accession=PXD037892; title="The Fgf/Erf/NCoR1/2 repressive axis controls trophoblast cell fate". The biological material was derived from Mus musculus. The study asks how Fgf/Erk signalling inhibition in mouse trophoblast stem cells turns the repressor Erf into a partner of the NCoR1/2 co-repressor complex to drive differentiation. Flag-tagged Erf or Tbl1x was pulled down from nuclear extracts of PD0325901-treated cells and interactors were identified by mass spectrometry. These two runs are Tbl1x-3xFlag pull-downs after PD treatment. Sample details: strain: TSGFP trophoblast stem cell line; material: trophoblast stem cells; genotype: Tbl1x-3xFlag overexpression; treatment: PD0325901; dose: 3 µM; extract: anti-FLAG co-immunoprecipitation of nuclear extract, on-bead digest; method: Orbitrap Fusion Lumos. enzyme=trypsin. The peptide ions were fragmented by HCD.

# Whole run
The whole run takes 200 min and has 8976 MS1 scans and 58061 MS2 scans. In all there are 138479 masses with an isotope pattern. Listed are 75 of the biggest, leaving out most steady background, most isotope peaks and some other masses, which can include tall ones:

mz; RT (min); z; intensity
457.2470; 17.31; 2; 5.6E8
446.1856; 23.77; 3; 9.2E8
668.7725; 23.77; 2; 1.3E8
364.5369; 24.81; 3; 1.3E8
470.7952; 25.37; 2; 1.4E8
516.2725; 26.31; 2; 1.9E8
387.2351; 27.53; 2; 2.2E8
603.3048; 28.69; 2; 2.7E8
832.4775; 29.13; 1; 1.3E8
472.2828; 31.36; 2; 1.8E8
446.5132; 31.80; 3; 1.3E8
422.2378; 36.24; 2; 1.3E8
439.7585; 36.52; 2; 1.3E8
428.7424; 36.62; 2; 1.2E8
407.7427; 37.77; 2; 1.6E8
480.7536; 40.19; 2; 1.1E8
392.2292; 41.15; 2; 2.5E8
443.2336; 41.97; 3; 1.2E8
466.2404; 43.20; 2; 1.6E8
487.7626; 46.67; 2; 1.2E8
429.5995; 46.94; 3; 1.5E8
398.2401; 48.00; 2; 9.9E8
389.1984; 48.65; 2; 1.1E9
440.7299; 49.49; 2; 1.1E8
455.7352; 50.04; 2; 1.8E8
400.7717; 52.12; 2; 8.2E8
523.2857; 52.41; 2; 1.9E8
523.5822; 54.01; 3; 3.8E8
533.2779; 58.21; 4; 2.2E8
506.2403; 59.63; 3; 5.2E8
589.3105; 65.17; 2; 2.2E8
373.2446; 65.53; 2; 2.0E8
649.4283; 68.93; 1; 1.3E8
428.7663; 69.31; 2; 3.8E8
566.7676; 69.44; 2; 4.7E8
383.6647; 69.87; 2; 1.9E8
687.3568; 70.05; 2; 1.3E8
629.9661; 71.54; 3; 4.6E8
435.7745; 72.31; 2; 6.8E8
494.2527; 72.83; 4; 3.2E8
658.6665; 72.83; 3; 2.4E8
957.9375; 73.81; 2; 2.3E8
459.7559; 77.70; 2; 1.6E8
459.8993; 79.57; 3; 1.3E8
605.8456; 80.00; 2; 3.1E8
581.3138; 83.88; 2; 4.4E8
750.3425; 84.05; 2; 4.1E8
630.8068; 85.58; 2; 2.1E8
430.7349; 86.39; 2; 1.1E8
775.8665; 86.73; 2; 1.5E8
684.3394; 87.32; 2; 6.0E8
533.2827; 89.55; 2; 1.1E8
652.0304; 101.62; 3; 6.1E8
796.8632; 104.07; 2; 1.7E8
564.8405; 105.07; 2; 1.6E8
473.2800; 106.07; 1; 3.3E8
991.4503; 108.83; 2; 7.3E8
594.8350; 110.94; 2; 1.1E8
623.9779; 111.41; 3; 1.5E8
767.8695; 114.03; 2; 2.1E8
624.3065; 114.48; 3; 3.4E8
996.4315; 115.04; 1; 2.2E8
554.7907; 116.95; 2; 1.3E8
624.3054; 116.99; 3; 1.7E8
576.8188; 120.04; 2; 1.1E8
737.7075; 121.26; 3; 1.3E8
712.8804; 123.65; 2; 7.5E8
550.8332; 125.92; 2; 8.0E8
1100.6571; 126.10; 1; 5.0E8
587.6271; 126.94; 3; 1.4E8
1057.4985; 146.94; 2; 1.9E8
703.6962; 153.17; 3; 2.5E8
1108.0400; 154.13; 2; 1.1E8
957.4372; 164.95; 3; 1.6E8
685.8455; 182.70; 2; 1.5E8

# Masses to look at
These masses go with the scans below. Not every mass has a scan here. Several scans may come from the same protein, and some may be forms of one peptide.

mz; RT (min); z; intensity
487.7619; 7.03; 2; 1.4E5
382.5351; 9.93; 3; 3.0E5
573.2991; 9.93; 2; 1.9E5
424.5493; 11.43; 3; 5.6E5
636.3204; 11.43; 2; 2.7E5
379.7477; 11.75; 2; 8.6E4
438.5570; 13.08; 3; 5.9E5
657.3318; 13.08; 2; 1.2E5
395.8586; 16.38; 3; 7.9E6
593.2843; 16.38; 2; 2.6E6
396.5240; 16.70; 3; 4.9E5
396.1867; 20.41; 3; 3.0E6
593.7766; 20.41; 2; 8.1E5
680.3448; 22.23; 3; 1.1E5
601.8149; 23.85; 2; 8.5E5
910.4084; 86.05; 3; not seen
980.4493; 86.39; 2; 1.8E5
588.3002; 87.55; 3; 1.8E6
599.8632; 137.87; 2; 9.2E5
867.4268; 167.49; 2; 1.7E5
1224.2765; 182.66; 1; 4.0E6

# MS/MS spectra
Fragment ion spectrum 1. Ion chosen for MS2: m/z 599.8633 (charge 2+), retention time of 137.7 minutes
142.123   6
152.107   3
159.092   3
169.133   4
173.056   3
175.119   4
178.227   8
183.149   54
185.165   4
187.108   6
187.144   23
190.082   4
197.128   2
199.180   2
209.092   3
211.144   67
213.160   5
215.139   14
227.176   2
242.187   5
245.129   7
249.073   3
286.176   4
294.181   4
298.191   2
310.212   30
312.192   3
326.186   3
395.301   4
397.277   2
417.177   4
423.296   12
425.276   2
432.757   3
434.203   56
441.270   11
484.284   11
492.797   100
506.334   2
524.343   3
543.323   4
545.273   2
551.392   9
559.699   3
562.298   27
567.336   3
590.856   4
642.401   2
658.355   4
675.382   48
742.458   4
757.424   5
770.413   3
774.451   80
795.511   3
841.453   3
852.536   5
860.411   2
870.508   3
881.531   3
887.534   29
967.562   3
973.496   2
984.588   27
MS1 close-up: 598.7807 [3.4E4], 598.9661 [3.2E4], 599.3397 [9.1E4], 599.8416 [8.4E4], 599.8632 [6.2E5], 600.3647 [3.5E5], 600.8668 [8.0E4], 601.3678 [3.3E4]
Top candidate: LTPLVLKPFGN (prob. 99%)
Source protein: Delta(14)-sterol reductase LBR (Lbr, Q3U9G9)
Ion assignments: y2-NH3 at 173.056, int. PL-CO at 183.149, int. LV-CO at 185.165, a2 at 187.144, y2 at 190.082, b2-H2O at 197.128, int. PL at 211.144, int. LV at 213.160, b2 at 215.139, int. LK at 242.187, int. PF at 245.129, b3-H2O at 294.181, int. PLV at 310.212, b3 at 312.192, y4-NH3 at 417.177, int. PLVL at 423.296, b4 at 425.276, y4 at 434.203, y9-NH3 2+ at 484.284, y9 2+ at 492.797, b5-H2O at 506.334, b5 at 524.343, y10 2+ at 543.323, y5-NH3 at 545.273, int. PLVLK at 551.392, y5 at 562.298, precursor-H2O 2+ at 590.856, y6-NH3 at 658.355, y6 at 675.382, y7-NH3 at 757.424, y7 at 774.451, y8-NH3 at 870.508, y8 at 887.534, y9-NH3 at 967.562, y9 at 984.588

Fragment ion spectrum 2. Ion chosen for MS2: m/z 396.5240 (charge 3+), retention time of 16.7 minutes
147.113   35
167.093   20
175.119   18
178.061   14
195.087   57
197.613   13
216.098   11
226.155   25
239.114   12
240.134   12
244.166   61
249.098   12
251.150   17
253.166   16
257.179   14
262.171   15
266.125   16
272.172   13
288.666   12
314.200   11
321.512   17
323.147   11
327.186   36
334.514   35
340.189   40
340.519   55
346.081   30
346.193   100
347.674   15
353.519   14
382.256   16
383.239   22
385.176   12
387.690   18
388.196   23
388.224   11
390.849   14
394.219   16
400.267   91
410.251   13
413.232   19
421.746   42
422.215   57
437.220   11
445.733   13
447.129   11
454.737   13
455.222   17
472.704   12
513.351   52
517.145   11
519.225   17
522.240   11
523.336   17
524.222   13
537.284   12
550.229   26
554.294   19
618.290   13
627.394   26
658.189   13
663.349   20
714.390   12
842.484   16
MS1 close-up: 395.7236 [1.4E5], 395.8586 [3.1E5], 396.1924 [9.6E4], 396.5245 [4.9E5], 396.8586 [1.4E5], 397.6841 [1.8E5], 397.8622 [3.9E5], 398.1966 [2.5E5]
Top candidate: C[Trioxidation]GHTNNLRPK (prob. 85%)
Source protein: Ubiquitin-ribosomal protein eL40 fusion protein (Uba52, P62984)
Ion assignments: y1 at 147.113, y2-H2O at 226.155, y2 at 244.166, y4 2+ at 257.179, y5 2+ at 314.200, y8 3+ at 327.186, b3 at 346.081, y9 3+ at 346.193, y3-H2O at 382.256, y3-NH3 at 383.239, precursor-NH3 3+ at 390.849, y3 at 400.267, y7-NH3 2+ at 413.232, y7 2+ at 421.746, b4 at 447.129, b8 2+ at 472.704, y4 at 513.351, y5 at 627.394, b6-NH3 at 658.189, y7 at 842.484

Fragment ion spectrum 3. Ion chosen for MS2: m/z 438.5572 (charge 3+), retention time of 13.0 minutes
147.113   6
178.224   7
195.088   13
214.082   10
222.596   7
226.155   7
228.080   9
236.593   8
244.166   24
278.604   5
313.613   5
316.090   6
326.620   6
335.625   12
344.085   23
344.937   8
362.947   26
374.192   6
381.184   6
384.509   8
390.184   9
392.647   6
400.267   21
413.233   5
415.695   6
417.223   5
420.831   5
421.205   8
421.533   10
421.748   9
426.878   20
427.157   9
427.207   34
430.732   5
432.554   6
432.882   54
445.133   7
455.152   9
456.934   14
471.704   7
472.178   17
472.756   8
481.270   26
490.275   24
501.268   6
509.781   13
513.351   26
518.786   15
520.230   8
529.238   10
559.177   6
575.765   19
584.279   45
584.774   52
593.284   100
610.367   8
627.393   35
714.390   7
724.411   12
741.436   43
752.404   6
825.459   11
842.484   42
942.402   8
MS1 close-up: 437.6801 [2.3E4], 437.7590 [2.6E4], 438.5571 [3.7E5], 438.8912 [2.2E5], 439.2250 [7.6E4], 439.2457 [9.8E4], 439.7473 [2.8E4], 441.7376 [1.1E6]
Compared with scan 2, the neutral mass is about 126.10 Da heavier. The peaks in common include scan 2's y1, y2, y3, y4, y5, y7 and y7 2+. Moved by the same mass: that scan's b3 to 472.178 (b4 here).
Top candidate: KC[Methylthio]GHTNNLRPK (prob. 99%)
Source protein: Ubiquitin-ribosomal protein eL40 fusion protein (Uba52, P62984)
Ion assignments: y1 at 147.113, int. GH at 195.088, y2-H2O at 226.155, b4-NH3 2+ at 228.080, b4 2+ at 236.593, y2 at 244.166, b5-NH3 2+ at 278.604, b6-NH3 2+ at 335.625, int. C[Methylthio]GH at 344.085, b7-NH3 2+ at 392.647, y3 at 400.267, y7-NH3 2+ at 413.233, y7 2+ at 421.748, precursor-H2O 3+ at 432.554, precursor-NH3 3+ at 432.882, int. C[Methylthio]GHT at 445.133, b4-NH3 at 455.152, b4 at 472.178, y8-H2O 2+ at 481.270, y8 2+ at 490.275, y9-H2O 2+ at 509.781, y4 at 513.351, y9 2+ at 518.786, b10-NH3 2+ at 575.765, b10 2+ at 584.279, y10-NH3 2+ at 584.774, y10 2+ at 593.284, y5-NH3 at 610.367, y5 at 627.393, y6-NH3 at 724.411, y6 at 741.436, y7-NH3 at 825.459, y7 at 842.484

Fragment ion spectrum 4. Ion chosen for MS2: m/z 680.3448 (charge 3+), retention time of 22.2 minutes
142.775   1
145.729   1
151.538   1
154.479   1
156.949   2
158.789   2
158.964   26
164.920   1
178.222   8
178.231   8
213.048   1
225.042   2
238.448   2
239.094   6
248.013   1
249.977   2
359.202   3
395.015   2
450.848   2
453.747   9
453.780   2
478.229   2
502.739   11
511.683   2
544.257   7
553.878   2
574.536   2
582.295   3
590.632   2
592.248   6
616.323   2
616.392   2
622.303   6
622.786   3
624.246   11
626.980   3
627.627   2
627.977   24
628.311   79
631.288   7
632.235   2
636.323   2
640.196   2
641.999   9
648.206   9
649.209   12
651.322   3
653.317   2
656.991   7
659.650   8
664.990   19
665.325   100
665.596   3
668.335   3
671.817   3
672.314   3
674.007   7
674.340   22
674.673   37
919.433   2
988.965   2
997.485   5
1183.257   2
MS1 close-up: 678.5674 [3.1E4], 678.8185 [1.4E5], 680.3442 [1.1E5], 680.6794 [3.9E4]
Top candidate: unassigned

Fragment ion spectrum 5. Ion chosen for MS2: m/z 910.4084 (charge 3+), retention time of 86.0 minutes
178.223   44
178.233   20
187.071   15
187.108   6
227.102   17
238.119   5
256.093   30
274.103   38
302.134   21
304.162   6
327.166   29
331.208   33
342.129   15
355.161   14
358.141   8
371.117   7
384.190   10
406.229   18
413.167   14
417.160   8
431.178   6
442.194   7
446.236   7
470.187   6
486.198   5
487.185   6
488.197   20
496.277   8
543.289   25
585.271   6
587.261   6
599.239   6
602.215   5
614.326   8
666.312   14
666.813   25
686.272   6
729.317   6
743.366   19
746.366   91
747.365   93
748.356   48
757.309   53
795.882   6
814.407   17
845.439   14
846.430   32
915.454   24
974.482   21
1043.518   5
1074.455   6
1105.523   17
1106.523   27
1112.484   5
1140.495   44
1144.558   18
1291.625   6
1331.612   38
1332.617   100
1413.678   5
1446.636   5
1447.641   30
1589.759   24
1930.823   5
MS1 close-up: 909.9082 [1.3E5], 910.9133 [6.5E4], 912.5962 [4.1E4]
Top candidate: unidentified

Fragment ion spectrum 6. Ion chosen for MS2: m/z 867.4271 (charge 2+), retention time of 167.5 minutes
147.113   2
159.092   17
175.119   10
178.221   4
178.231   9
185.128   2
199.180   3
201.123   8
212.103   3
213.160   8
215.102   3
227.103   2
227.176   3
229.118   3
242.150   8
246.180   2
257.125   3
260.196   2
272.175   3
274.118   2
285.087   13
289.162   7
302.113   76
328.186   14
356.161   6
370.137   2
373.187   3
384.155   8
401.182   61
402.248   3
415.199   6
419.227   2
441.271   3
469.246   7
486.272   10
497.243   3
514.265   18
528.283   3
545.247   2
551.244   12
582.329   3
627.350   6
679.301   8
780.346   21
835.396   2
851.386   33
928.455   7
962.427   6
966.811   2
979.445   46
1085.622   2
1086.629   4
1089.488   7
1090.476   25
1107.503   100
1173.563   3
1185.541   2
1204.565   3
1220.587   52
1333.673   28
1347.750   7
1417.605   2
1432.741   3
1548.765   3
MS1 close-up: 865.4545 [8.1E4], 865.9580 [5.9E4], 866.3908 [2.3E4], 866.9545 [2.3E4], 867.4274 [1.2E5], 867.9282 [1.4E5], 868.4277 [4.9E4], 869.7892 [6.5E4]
Top candidate: WDVLIQQATQC[Methylthio]LNR (prob. 99%)
Source protein: Heterogeneous nuclear ribonucleoprotein U-like protein 1 (Hnrnpul1, Q8VDM6)
Ion assignments: immonium W at 159.092, y1 at 175.119, int. LI-CO at 199.180, int. VL at 213.160, int. DV at 215.102, int. LI at 227.176, int. IQ at 242.150, int. QQ at 257.125, a2 at 274.118, y2 at 289.162, b2 at 302.113, int. DVL at 328.186, a3 at 373.187, b3 at 401.182, y3 at 402.248, int. DVLI at 441.271, a4 at 486.272, b4 at 514.265, y9-H2O 2+ at 545.247, y4 at 551.244, b5 at 627.350, y5 at 679.301, y6 at 780.346, y7 at 851.386, y8-NH3 at 962.427, y8 at 979.445, y9-H2O at 1089.488, y9-NH3 at 1090.476, y9 at 1107.503, y10 at 1220.587, y11 at 1333.673, y12 at 1432.741

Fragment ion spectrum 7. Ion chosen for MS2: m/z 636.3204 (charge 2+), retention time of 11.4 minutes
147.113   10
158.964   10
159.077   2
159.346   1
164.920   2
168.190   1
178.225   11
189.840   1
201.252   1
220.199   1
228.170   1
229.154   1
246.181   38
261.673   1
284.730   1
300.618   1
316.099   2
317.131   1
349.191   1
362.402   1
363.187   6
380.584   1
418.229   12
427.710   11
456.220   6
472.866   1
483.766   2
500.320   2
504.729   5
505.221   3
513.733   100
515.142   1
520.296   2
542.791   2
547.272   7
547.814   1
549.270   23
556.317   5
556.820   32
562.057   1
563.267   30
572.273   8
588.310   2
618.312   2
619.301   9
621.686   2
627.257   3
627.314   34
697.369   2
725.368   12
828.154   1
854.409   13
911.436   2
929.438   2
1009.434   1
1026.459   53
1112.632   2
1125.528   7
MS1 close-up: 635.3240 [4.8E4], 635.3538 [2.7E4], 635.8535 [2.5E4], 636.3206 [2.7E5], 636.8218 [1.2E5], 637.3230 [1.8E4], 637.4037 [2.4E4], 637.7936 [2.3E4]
Top candidate: RSVSASHEGDVK (prob. 99%)
Source protein: Delta(14)-sterol reductase LBR (Lbr, Q3U9G9)
Ion assignments: y1 at 147.113, int. SA at 159.077, y2-H2O at 228.170, y2-NH3 at 229.154, y2 at 246.181, b7 2+ at 363.187, y4 at 418.229, b8 2+ at 427.710, b9 2+ at 456.220, b10-H2O 2+ at 504.729, b10-NH3 2+ at 505.221, b10 2+ at 513.733, y5 at 547.272, y11-H2O 2+ at 549.270, b11 2+ at 563.267, b6 at 588.310, precursor-H2O 2+ at 627.314, a7 at 697.369, b7 at 725.368, b8 at 854.409, b9 at 911.436, y9 at 929.438, b10-NH3 at 1009.434, b10 at 1026.459, b11 at 1125.528

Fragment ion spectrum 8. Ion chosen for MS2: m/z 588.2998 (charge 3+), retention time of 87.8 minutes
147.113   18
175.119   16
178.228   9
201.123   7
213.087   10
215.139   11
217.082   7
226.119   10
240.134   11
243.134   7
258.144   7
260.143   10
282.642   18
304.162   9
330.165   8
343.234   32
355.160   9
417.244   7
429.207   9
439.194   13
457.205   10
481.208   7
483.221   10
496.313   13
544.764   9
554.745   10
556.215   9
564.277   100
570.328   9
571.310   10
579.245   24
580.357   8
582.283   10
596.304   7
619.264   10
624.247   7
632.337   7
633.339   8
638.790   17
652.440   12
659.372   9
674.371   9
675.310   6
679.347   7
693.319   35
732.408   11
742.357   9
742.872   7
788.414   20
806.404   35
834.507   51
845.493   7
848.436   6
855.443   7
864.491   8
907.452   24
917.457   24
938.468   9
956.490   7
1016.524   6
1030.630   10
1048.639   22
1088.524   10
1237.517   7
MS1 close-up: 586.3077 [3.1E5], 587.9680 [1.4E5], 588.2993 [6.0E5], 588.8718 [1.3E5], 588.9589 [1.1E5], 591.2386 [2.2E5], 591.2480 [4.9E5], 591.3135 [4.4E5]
Top candidate: no confident match

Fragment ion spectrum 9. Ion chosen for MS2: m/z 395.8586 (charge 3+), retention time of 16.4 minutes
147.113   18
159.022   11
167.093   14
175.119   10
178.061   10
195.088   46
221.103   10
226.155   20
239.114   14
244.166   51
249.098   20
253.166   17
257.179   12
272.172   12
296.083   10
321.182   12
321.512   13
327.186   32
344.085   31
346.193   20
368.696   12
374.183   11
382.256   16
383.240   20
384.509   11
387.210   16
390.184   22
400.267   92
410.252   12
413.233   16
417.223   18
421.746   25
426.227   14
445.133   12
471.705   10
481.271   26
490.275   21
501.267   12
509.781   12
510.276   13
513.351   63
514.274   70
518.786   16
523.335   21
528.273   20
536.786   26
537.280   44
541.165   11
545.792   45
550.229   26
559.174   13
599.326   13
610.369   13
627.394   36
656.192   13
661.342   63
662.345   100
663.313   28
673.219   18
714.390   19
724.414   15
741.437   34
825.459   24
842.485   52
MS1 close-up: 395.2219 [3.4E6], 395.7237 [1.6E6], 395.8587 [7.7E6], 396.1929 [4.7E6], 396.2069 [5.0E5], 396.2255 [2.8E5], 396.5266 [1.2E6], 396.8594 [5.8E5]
Against scan 2, the neutral mass is about 2.00 Da lighter. The peaks in common include scan 2's y3, y4, y4 2+, y5, y7, y7 2+, y8 3+ and y9 3+. Shifted by that mass, divided by the ion's charge: scan 2's b3 to 344.085, b4 to 445.133, b8 2+ to 471.705.
Top candidate: C[Methylthio]GHTNNLRPK (prob. 99%)
Source protein: Ubiquitin-ribosomal protein eL40 fusion protein (Uba52, P62984)
Ion assignments: y1 at 147.113, int. GH-CO at 167.093, int. GH at 195.088, int. HT-H2O at 221.103, y2-H2O at 226.155, int. HT at 239.114, y2 at 244.166, y4 2+ at 257.179, y8 3+ at 327.186, b3 at 344.085, y9 3+ at 346.193, y3-H2O at 382.256, y3-NH3 at 383.240, precursor-NH3 3+ at 390.184, y3 at 400.267, y7-NH3 2+ at 413.233, y7 2+ at 421.746, b4 at 445.133, b8 2+ at 471.705, y8-H2O 2+ at 481.271, y8 2+ at 490.275, y9-H2O 2+ at 509.781, y9-NH3 2+ at 510.276, y4 at 513.351, y9 2+ at 518.786, b5-H2O at 541.165, b5 at 559.174, y5-NH3 at 610.369, y5 at 627.394, b6-NH3 at 656.192, b6 at 673.219, y6-NH3 at 724.414, y6 at 741.437, y7-NH3 at 825.459, y7 at 842.485

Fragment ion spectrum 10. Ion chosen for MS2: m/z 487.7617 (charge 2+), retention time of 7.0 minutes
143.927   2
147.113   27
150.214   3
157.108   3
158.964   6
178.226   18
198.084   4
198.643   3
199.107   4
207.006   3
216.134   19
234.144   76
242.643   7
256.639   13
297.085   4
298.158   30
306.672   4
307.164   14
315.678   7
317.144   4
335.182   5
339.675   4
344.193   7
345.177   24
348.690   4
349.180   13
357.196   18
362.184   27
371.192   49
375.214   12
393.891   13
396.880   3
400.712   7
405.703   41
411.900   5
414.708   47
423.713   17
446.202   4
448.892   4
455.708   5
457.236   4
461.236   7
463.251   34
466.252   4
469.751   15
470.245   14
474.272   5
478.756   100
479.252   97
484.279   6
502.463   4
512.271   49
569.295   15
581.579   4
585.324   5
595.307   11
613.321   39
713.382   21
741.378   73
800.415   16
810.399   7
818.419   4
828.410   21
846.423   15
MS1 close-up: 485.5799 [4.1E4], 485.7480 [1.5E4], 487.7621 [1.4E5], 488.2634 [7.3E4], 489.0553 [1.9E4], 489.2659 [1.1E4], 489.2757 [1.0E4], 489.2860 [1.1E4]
Top candidate: RFAHTQSK (prob. 99%)
Source protein: Complement component C8 beta chain (C8b, Q8BH35)
Ion assignments: y1 at 147.113, y2-H2O at 216.134, y2 at 234.144, b4 2+ at 256.639, b5-H2O 2+ at 298.158, b5 2+ at 307.164, int. TQS at 317.144, y3-H2O at 344.193, y3-NH3 at 345.177, b6-H2O 2+ at 362.184, b6 2+ at 371.192, b3 at 375.214, b7-H2O 2+ at 405.703, b7 2+ at 414.708, y4 at 463.251, precursor-H2O 2+ at 478.756, precursor-NH3 2+ at 479.252, a4 at 484.279, b4 at 512.271, a5 at 585.324, b5-H2O at 595.307, b5 at 613.321, a6 at 713.382, b6 at 741.378, a7 at 800.415, b7-H2O at 810.399, y7 at 818.419, b7 at 828.410

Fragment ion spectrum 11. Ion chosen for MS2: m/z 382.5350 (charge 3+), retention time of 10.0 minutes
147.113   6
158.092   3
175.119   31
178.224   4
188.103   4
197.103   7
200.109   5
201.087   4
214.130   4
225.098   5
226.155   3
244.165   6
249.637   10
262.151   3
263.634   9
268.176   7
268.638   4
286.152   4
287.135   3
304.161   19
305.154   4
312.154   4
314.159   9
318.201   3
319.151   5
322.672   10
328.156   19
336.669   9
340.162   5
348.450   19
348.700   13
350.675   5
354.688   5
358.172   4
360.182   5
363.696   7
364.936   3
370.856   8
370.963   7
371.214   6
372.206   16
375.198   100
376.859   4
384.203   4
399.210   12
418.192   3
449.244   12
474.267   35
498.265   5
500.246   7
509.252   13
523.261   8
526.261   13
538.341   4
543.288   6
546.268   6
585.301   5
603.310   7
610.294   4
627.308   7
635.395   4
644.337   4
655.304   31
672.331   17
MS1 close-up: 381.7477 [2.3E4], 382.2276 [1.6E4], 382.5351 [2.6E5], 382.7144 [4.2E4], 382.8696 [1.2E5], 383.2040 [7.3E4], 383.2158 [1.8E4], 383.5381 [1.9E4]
Top candidate: KREEEVAER (prob. 99%)
Source protein: A-kinase anchor protein 17B (Akap17b, A2A3V1)
Ion assignments: y1-NH3 at 158.092, y1 at 175.119, y3 2+ at 188.103, int. AE at 201.087, b4-NH3 2+ at 263.634, b2-NH3 at 268.176, y2-H2O at 286.152, y2-NH3 at 287.135, y2 at 304.161, b5-NH3 2+ at 328.156, b5 2+ at 336.669, y3-NH3 at 358.172, y3 at 375.198, precursor-NH3 3+ at 376.859, y4 at 474.267, y8-H2O 2+ at 500.246, y8 2+ at 509.252, b4-NH3 at 526.261, b4 at 543.288, y5-H2O at 585.301, y5 at 603.310, a5 at 644.337, b5-NH3 at 655.304, b5 at 672.331

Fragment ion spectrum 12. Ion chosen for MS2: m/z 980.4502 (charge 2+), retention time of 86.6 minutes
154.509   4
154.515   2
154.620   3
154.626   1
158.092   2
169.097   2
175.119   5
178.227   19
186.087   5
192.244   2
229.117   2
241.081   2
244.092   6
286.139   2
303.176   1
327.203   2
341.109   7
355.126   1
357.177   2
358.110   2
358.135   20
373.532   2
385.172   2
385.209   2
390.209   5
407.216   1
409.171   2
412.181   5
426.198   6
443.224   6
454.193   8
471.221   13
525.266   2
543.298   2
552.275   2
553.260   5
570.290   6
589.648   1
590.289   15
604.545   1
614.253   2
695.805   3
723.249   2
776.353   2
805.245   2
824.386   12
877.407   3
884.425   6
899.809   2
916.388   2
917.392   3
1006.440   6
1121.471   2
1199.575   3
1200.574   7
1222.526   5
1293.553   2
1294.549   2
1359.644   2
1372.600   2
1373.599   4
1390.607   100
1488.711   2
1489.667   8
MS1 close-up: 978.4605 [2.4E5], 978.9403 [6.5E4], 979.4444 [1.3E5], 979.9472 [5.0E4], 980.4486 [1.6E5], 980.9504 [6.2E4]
Top candidate: NAGDLVPATDETADAESGAR (prob. 99%)
Source protein: CDKN2A-interacting protein (Cdkn2aip, Q8BI72)
Ion assignments: a2 at 158.092, int. PA at 169.097, y1 at 175.119, b2 at 186.087, int. DL at 229.117, int. AGD at 244.092, int. GDL at 286.139, y3 at 303.176, b4-NH3 at 341.109, int. AGDL at 357.177, b4 at 358.135, int. PATD at 385.172, int. GDLV at 385.209, y4 at 390.209, a5 at 443.224, b5-NH3 at 454.193, b5 at 471.221, b6-H2O at 552.275, b6-NH3 at 553.260, b6 at 570.290, y6 at 590.289, y14 2+ at 695.805, y8 at 776.353, y9 at 877.407, y10 at 1006.440, y11 at 1121.471, y12 at 1222.526, y13 at 1293.553, y13 13C at 1294.549, y14-H2O at 1372.600, y14 at 1390.607, y15 at 1489.667

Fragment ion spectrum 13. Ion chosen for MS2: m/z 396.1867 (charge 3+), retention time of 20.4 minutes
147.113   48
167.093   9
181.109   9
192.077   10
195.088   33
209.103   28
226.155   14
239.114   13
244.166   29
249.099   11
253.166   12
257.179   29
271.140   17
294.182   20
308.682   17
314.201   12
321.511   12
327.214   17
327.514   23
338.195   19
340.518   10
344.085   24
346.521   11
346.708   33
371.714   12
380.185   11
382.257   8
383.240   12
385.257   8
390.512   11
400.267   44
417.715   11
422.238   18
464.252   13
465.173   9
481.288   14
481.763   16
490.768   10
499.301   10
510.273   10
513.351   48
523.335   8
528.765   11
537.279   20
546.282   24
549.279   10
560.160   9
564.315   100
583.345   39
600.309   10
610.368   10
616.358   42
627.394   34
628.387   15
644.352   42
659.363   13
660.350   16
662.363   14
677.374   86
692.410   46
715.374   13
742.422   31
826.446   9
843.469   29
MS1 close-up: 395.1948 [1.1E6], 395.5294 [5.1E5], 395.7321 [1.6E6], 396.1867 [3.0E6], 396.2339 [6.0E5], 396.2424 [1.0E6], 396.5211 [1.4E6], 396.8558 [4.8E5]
Against scan 9, this peptide measures about 0.98 Da heavier. The peaks in common include that scan's b3, y1, y2, y3, y4, y4 2+ and y5. Shifted by that mass, divided by the ion's charge: scan 9's b5 to 560.160, y6 to 742.422, y7 to 843.469, y7 2+ to 422.238, y8 2+ to 490.768.
Top candidate: C[Methylthio]GHTN[Deamidated]NLRPK (prob. 98%)
Source protein: Ubiquitin-ribosomal protein eL40 fusion protein (Uba52, P62984)
Ion assignments: y1 at 147.113, y2-H2O at 226.155, y2 at 244.166, y4 2+ at 257.179, y5 2+ at 314.201, y8 3+ at 327.514, b3 at 344.085, y9 3+ at 346.521, y6 2+ at 371.714, y3-H2O at 382.257, y3-NH3 at 383.240, precursor-NH3 3+ at 390.512, y3 at 400.267, y7 2+ at 422.238, int. NLRP at 481.288, y8-H2O 2+ at 481.763, y8 2+ at 490.768, y9-H2O 2+ at 510.273, y4 at 513.351, b5 at 560.160, y5-NH3 at 610.368, y5 at 627.394, y6 at 742.422, y7-NH3 at 826.446, y7 at 843.469

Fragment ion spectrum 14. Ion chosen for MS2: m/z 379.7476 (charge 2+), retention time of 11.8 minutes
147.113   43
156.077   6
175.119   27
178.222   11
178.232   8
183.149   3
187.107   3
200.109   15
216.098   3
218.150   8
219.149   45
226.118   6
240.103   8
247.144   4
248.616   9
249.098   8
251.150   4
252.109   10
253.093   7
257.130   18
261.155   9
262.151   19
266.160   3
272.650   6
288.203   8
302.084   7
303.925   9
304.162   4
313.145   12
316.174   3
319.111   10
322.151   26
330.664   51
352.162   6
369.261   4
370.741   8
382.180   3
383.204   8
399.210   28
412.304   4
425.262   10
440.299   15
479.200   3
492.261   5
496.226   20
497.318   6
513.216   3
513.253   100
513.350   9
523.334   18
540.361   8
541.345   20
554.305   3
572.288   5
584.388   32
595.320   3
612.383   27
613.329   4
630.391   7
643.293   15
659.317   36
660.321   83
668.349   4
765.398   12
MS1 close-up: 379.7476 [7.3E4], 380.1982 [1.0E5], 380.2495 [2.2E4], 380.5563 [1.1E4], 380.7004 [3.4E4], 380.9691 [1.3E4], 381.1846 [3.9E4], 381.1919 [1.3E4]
Top candidate: RIVATAK (prob. 85%)
Source protein: Low density lipoprotein receptor adapter protein 1 (Ldlrap1, Q8C142)
Ion assignments: y1 at 147.113, y4-NH3 2+ at 187.107, y2 at 218.150, b3 at 369.261, precursor-H2O 2+ at 370.741, a4 at 412.304, b4 at 440.299, a5 at 513.350, b5-H2O at 523.334, b5 at 541.345, a6 at 584.388, b6 at 612.383

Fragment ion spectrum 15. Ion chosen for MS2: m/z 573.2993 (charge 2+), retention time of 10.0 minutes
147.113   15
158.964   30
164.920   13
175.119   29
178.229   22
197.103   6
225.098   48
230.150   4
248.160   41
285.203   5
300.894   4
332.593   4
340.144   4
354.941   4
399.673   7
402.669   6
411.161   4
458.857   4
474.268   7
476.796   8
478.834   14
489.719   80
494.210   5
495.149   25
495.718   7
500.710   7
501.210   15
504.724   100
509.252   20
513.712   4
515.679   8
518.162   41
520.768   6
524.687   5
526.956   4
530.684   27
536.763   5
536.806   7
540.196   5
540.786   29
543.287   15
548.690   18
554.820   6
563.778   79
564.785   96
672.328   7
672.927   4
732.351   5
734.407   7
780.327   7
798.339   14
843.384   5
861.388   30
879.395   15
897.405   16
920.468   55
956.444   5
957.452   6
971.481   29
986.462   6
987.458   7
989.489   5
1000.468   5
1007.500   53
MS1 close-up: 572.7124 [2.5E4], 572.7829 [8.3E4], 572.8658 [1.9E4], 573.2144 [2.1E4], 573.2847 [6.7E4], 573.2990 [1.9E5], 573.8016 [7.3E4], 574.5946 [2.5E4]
The same neutral mass as scan 11, in a different charge state and at about the same time. The peaks in common include scan 11's b4, b5, y1, y4 and y8 2+.
Top candidate: KREEEVAER (prob. 98%)
Source protein: A-kinase anchor protein 17B (Akap17b, A2A3V1)
Ion assignments: y1 at 175.119, b2 at 285.203, y4 at 474.268, y8 2+ at 509.252, b4 at 543.287, precursor-NH3 2+ at 564.785, b5 at 672.328, y6 at 732.351, y7-H2O at 843.384, y7 at 861.388, b8 at 971.481, y8-NH3 at 1000.468

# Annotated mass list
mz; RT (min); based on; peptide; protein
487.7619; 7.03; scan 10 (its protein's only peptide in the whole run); RFAHTQSK; C8b (rests on one peptide)
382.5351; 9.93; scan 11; KREEEVAER; Akap17b
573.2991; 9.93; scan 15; KREEEVAER; Akap17b
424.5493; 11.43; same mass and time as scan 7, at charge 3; RSVSASHEGDVK; Lbr
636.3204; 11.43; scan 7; RSVSASHEGDVK; Lbr
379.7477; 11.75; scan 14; RIVATAK; Ldlrap1
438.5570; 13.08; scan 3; KC[Methylthio]GHTNNLRPK; Uba52
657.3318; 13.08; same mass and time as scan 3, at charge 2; KC[Methylthio]GHTNNLRPK; Uba52
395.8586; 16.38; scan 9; C[Methylthio]GHTNNLRPK; Uba52
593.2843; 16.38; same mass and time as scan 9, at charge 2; C[Methylthio]GHTNNLRPK; Uba52
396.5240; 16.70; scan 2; C[Trioxidation]GHTNNLRPK; Uba52
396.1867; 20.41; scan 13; C[Methylthio]GHTN[Deamidated]NLRPK; Uba52
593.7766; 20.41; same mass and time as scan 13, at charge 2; C[Methylthio]GHTN[Deamidated]NLRPK; Uba52
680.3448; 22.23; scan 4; unknown; -
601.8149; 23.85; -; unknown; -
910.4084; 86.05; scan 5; unknown; -
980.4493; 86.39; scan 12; NAGDLVPATDETADAESGAR; Cdkn2aip
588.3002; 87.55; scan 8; unknown; -
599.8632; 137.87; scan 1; LTPLVLKPFGN; Lbr
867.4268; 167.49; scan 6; WDVLIQQATQC[Methylthio]LNR; Hnrnpul1
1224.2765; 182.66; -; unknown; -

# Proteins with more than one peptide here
- Scans 1 and 7: 2 peptides of Delta(14)-sterol reductase LBR (Lbr, Q3U9G9). These scans cover residues 100-111 and 127-137 of its 626 residues.
- Scans 2, 3, 9 and 13: 2 peptides of Ubiquitin-ribosomal protein eL40 fusion protein (Uba52, P62984). These scans cover residues 114-124 of its 128 residues.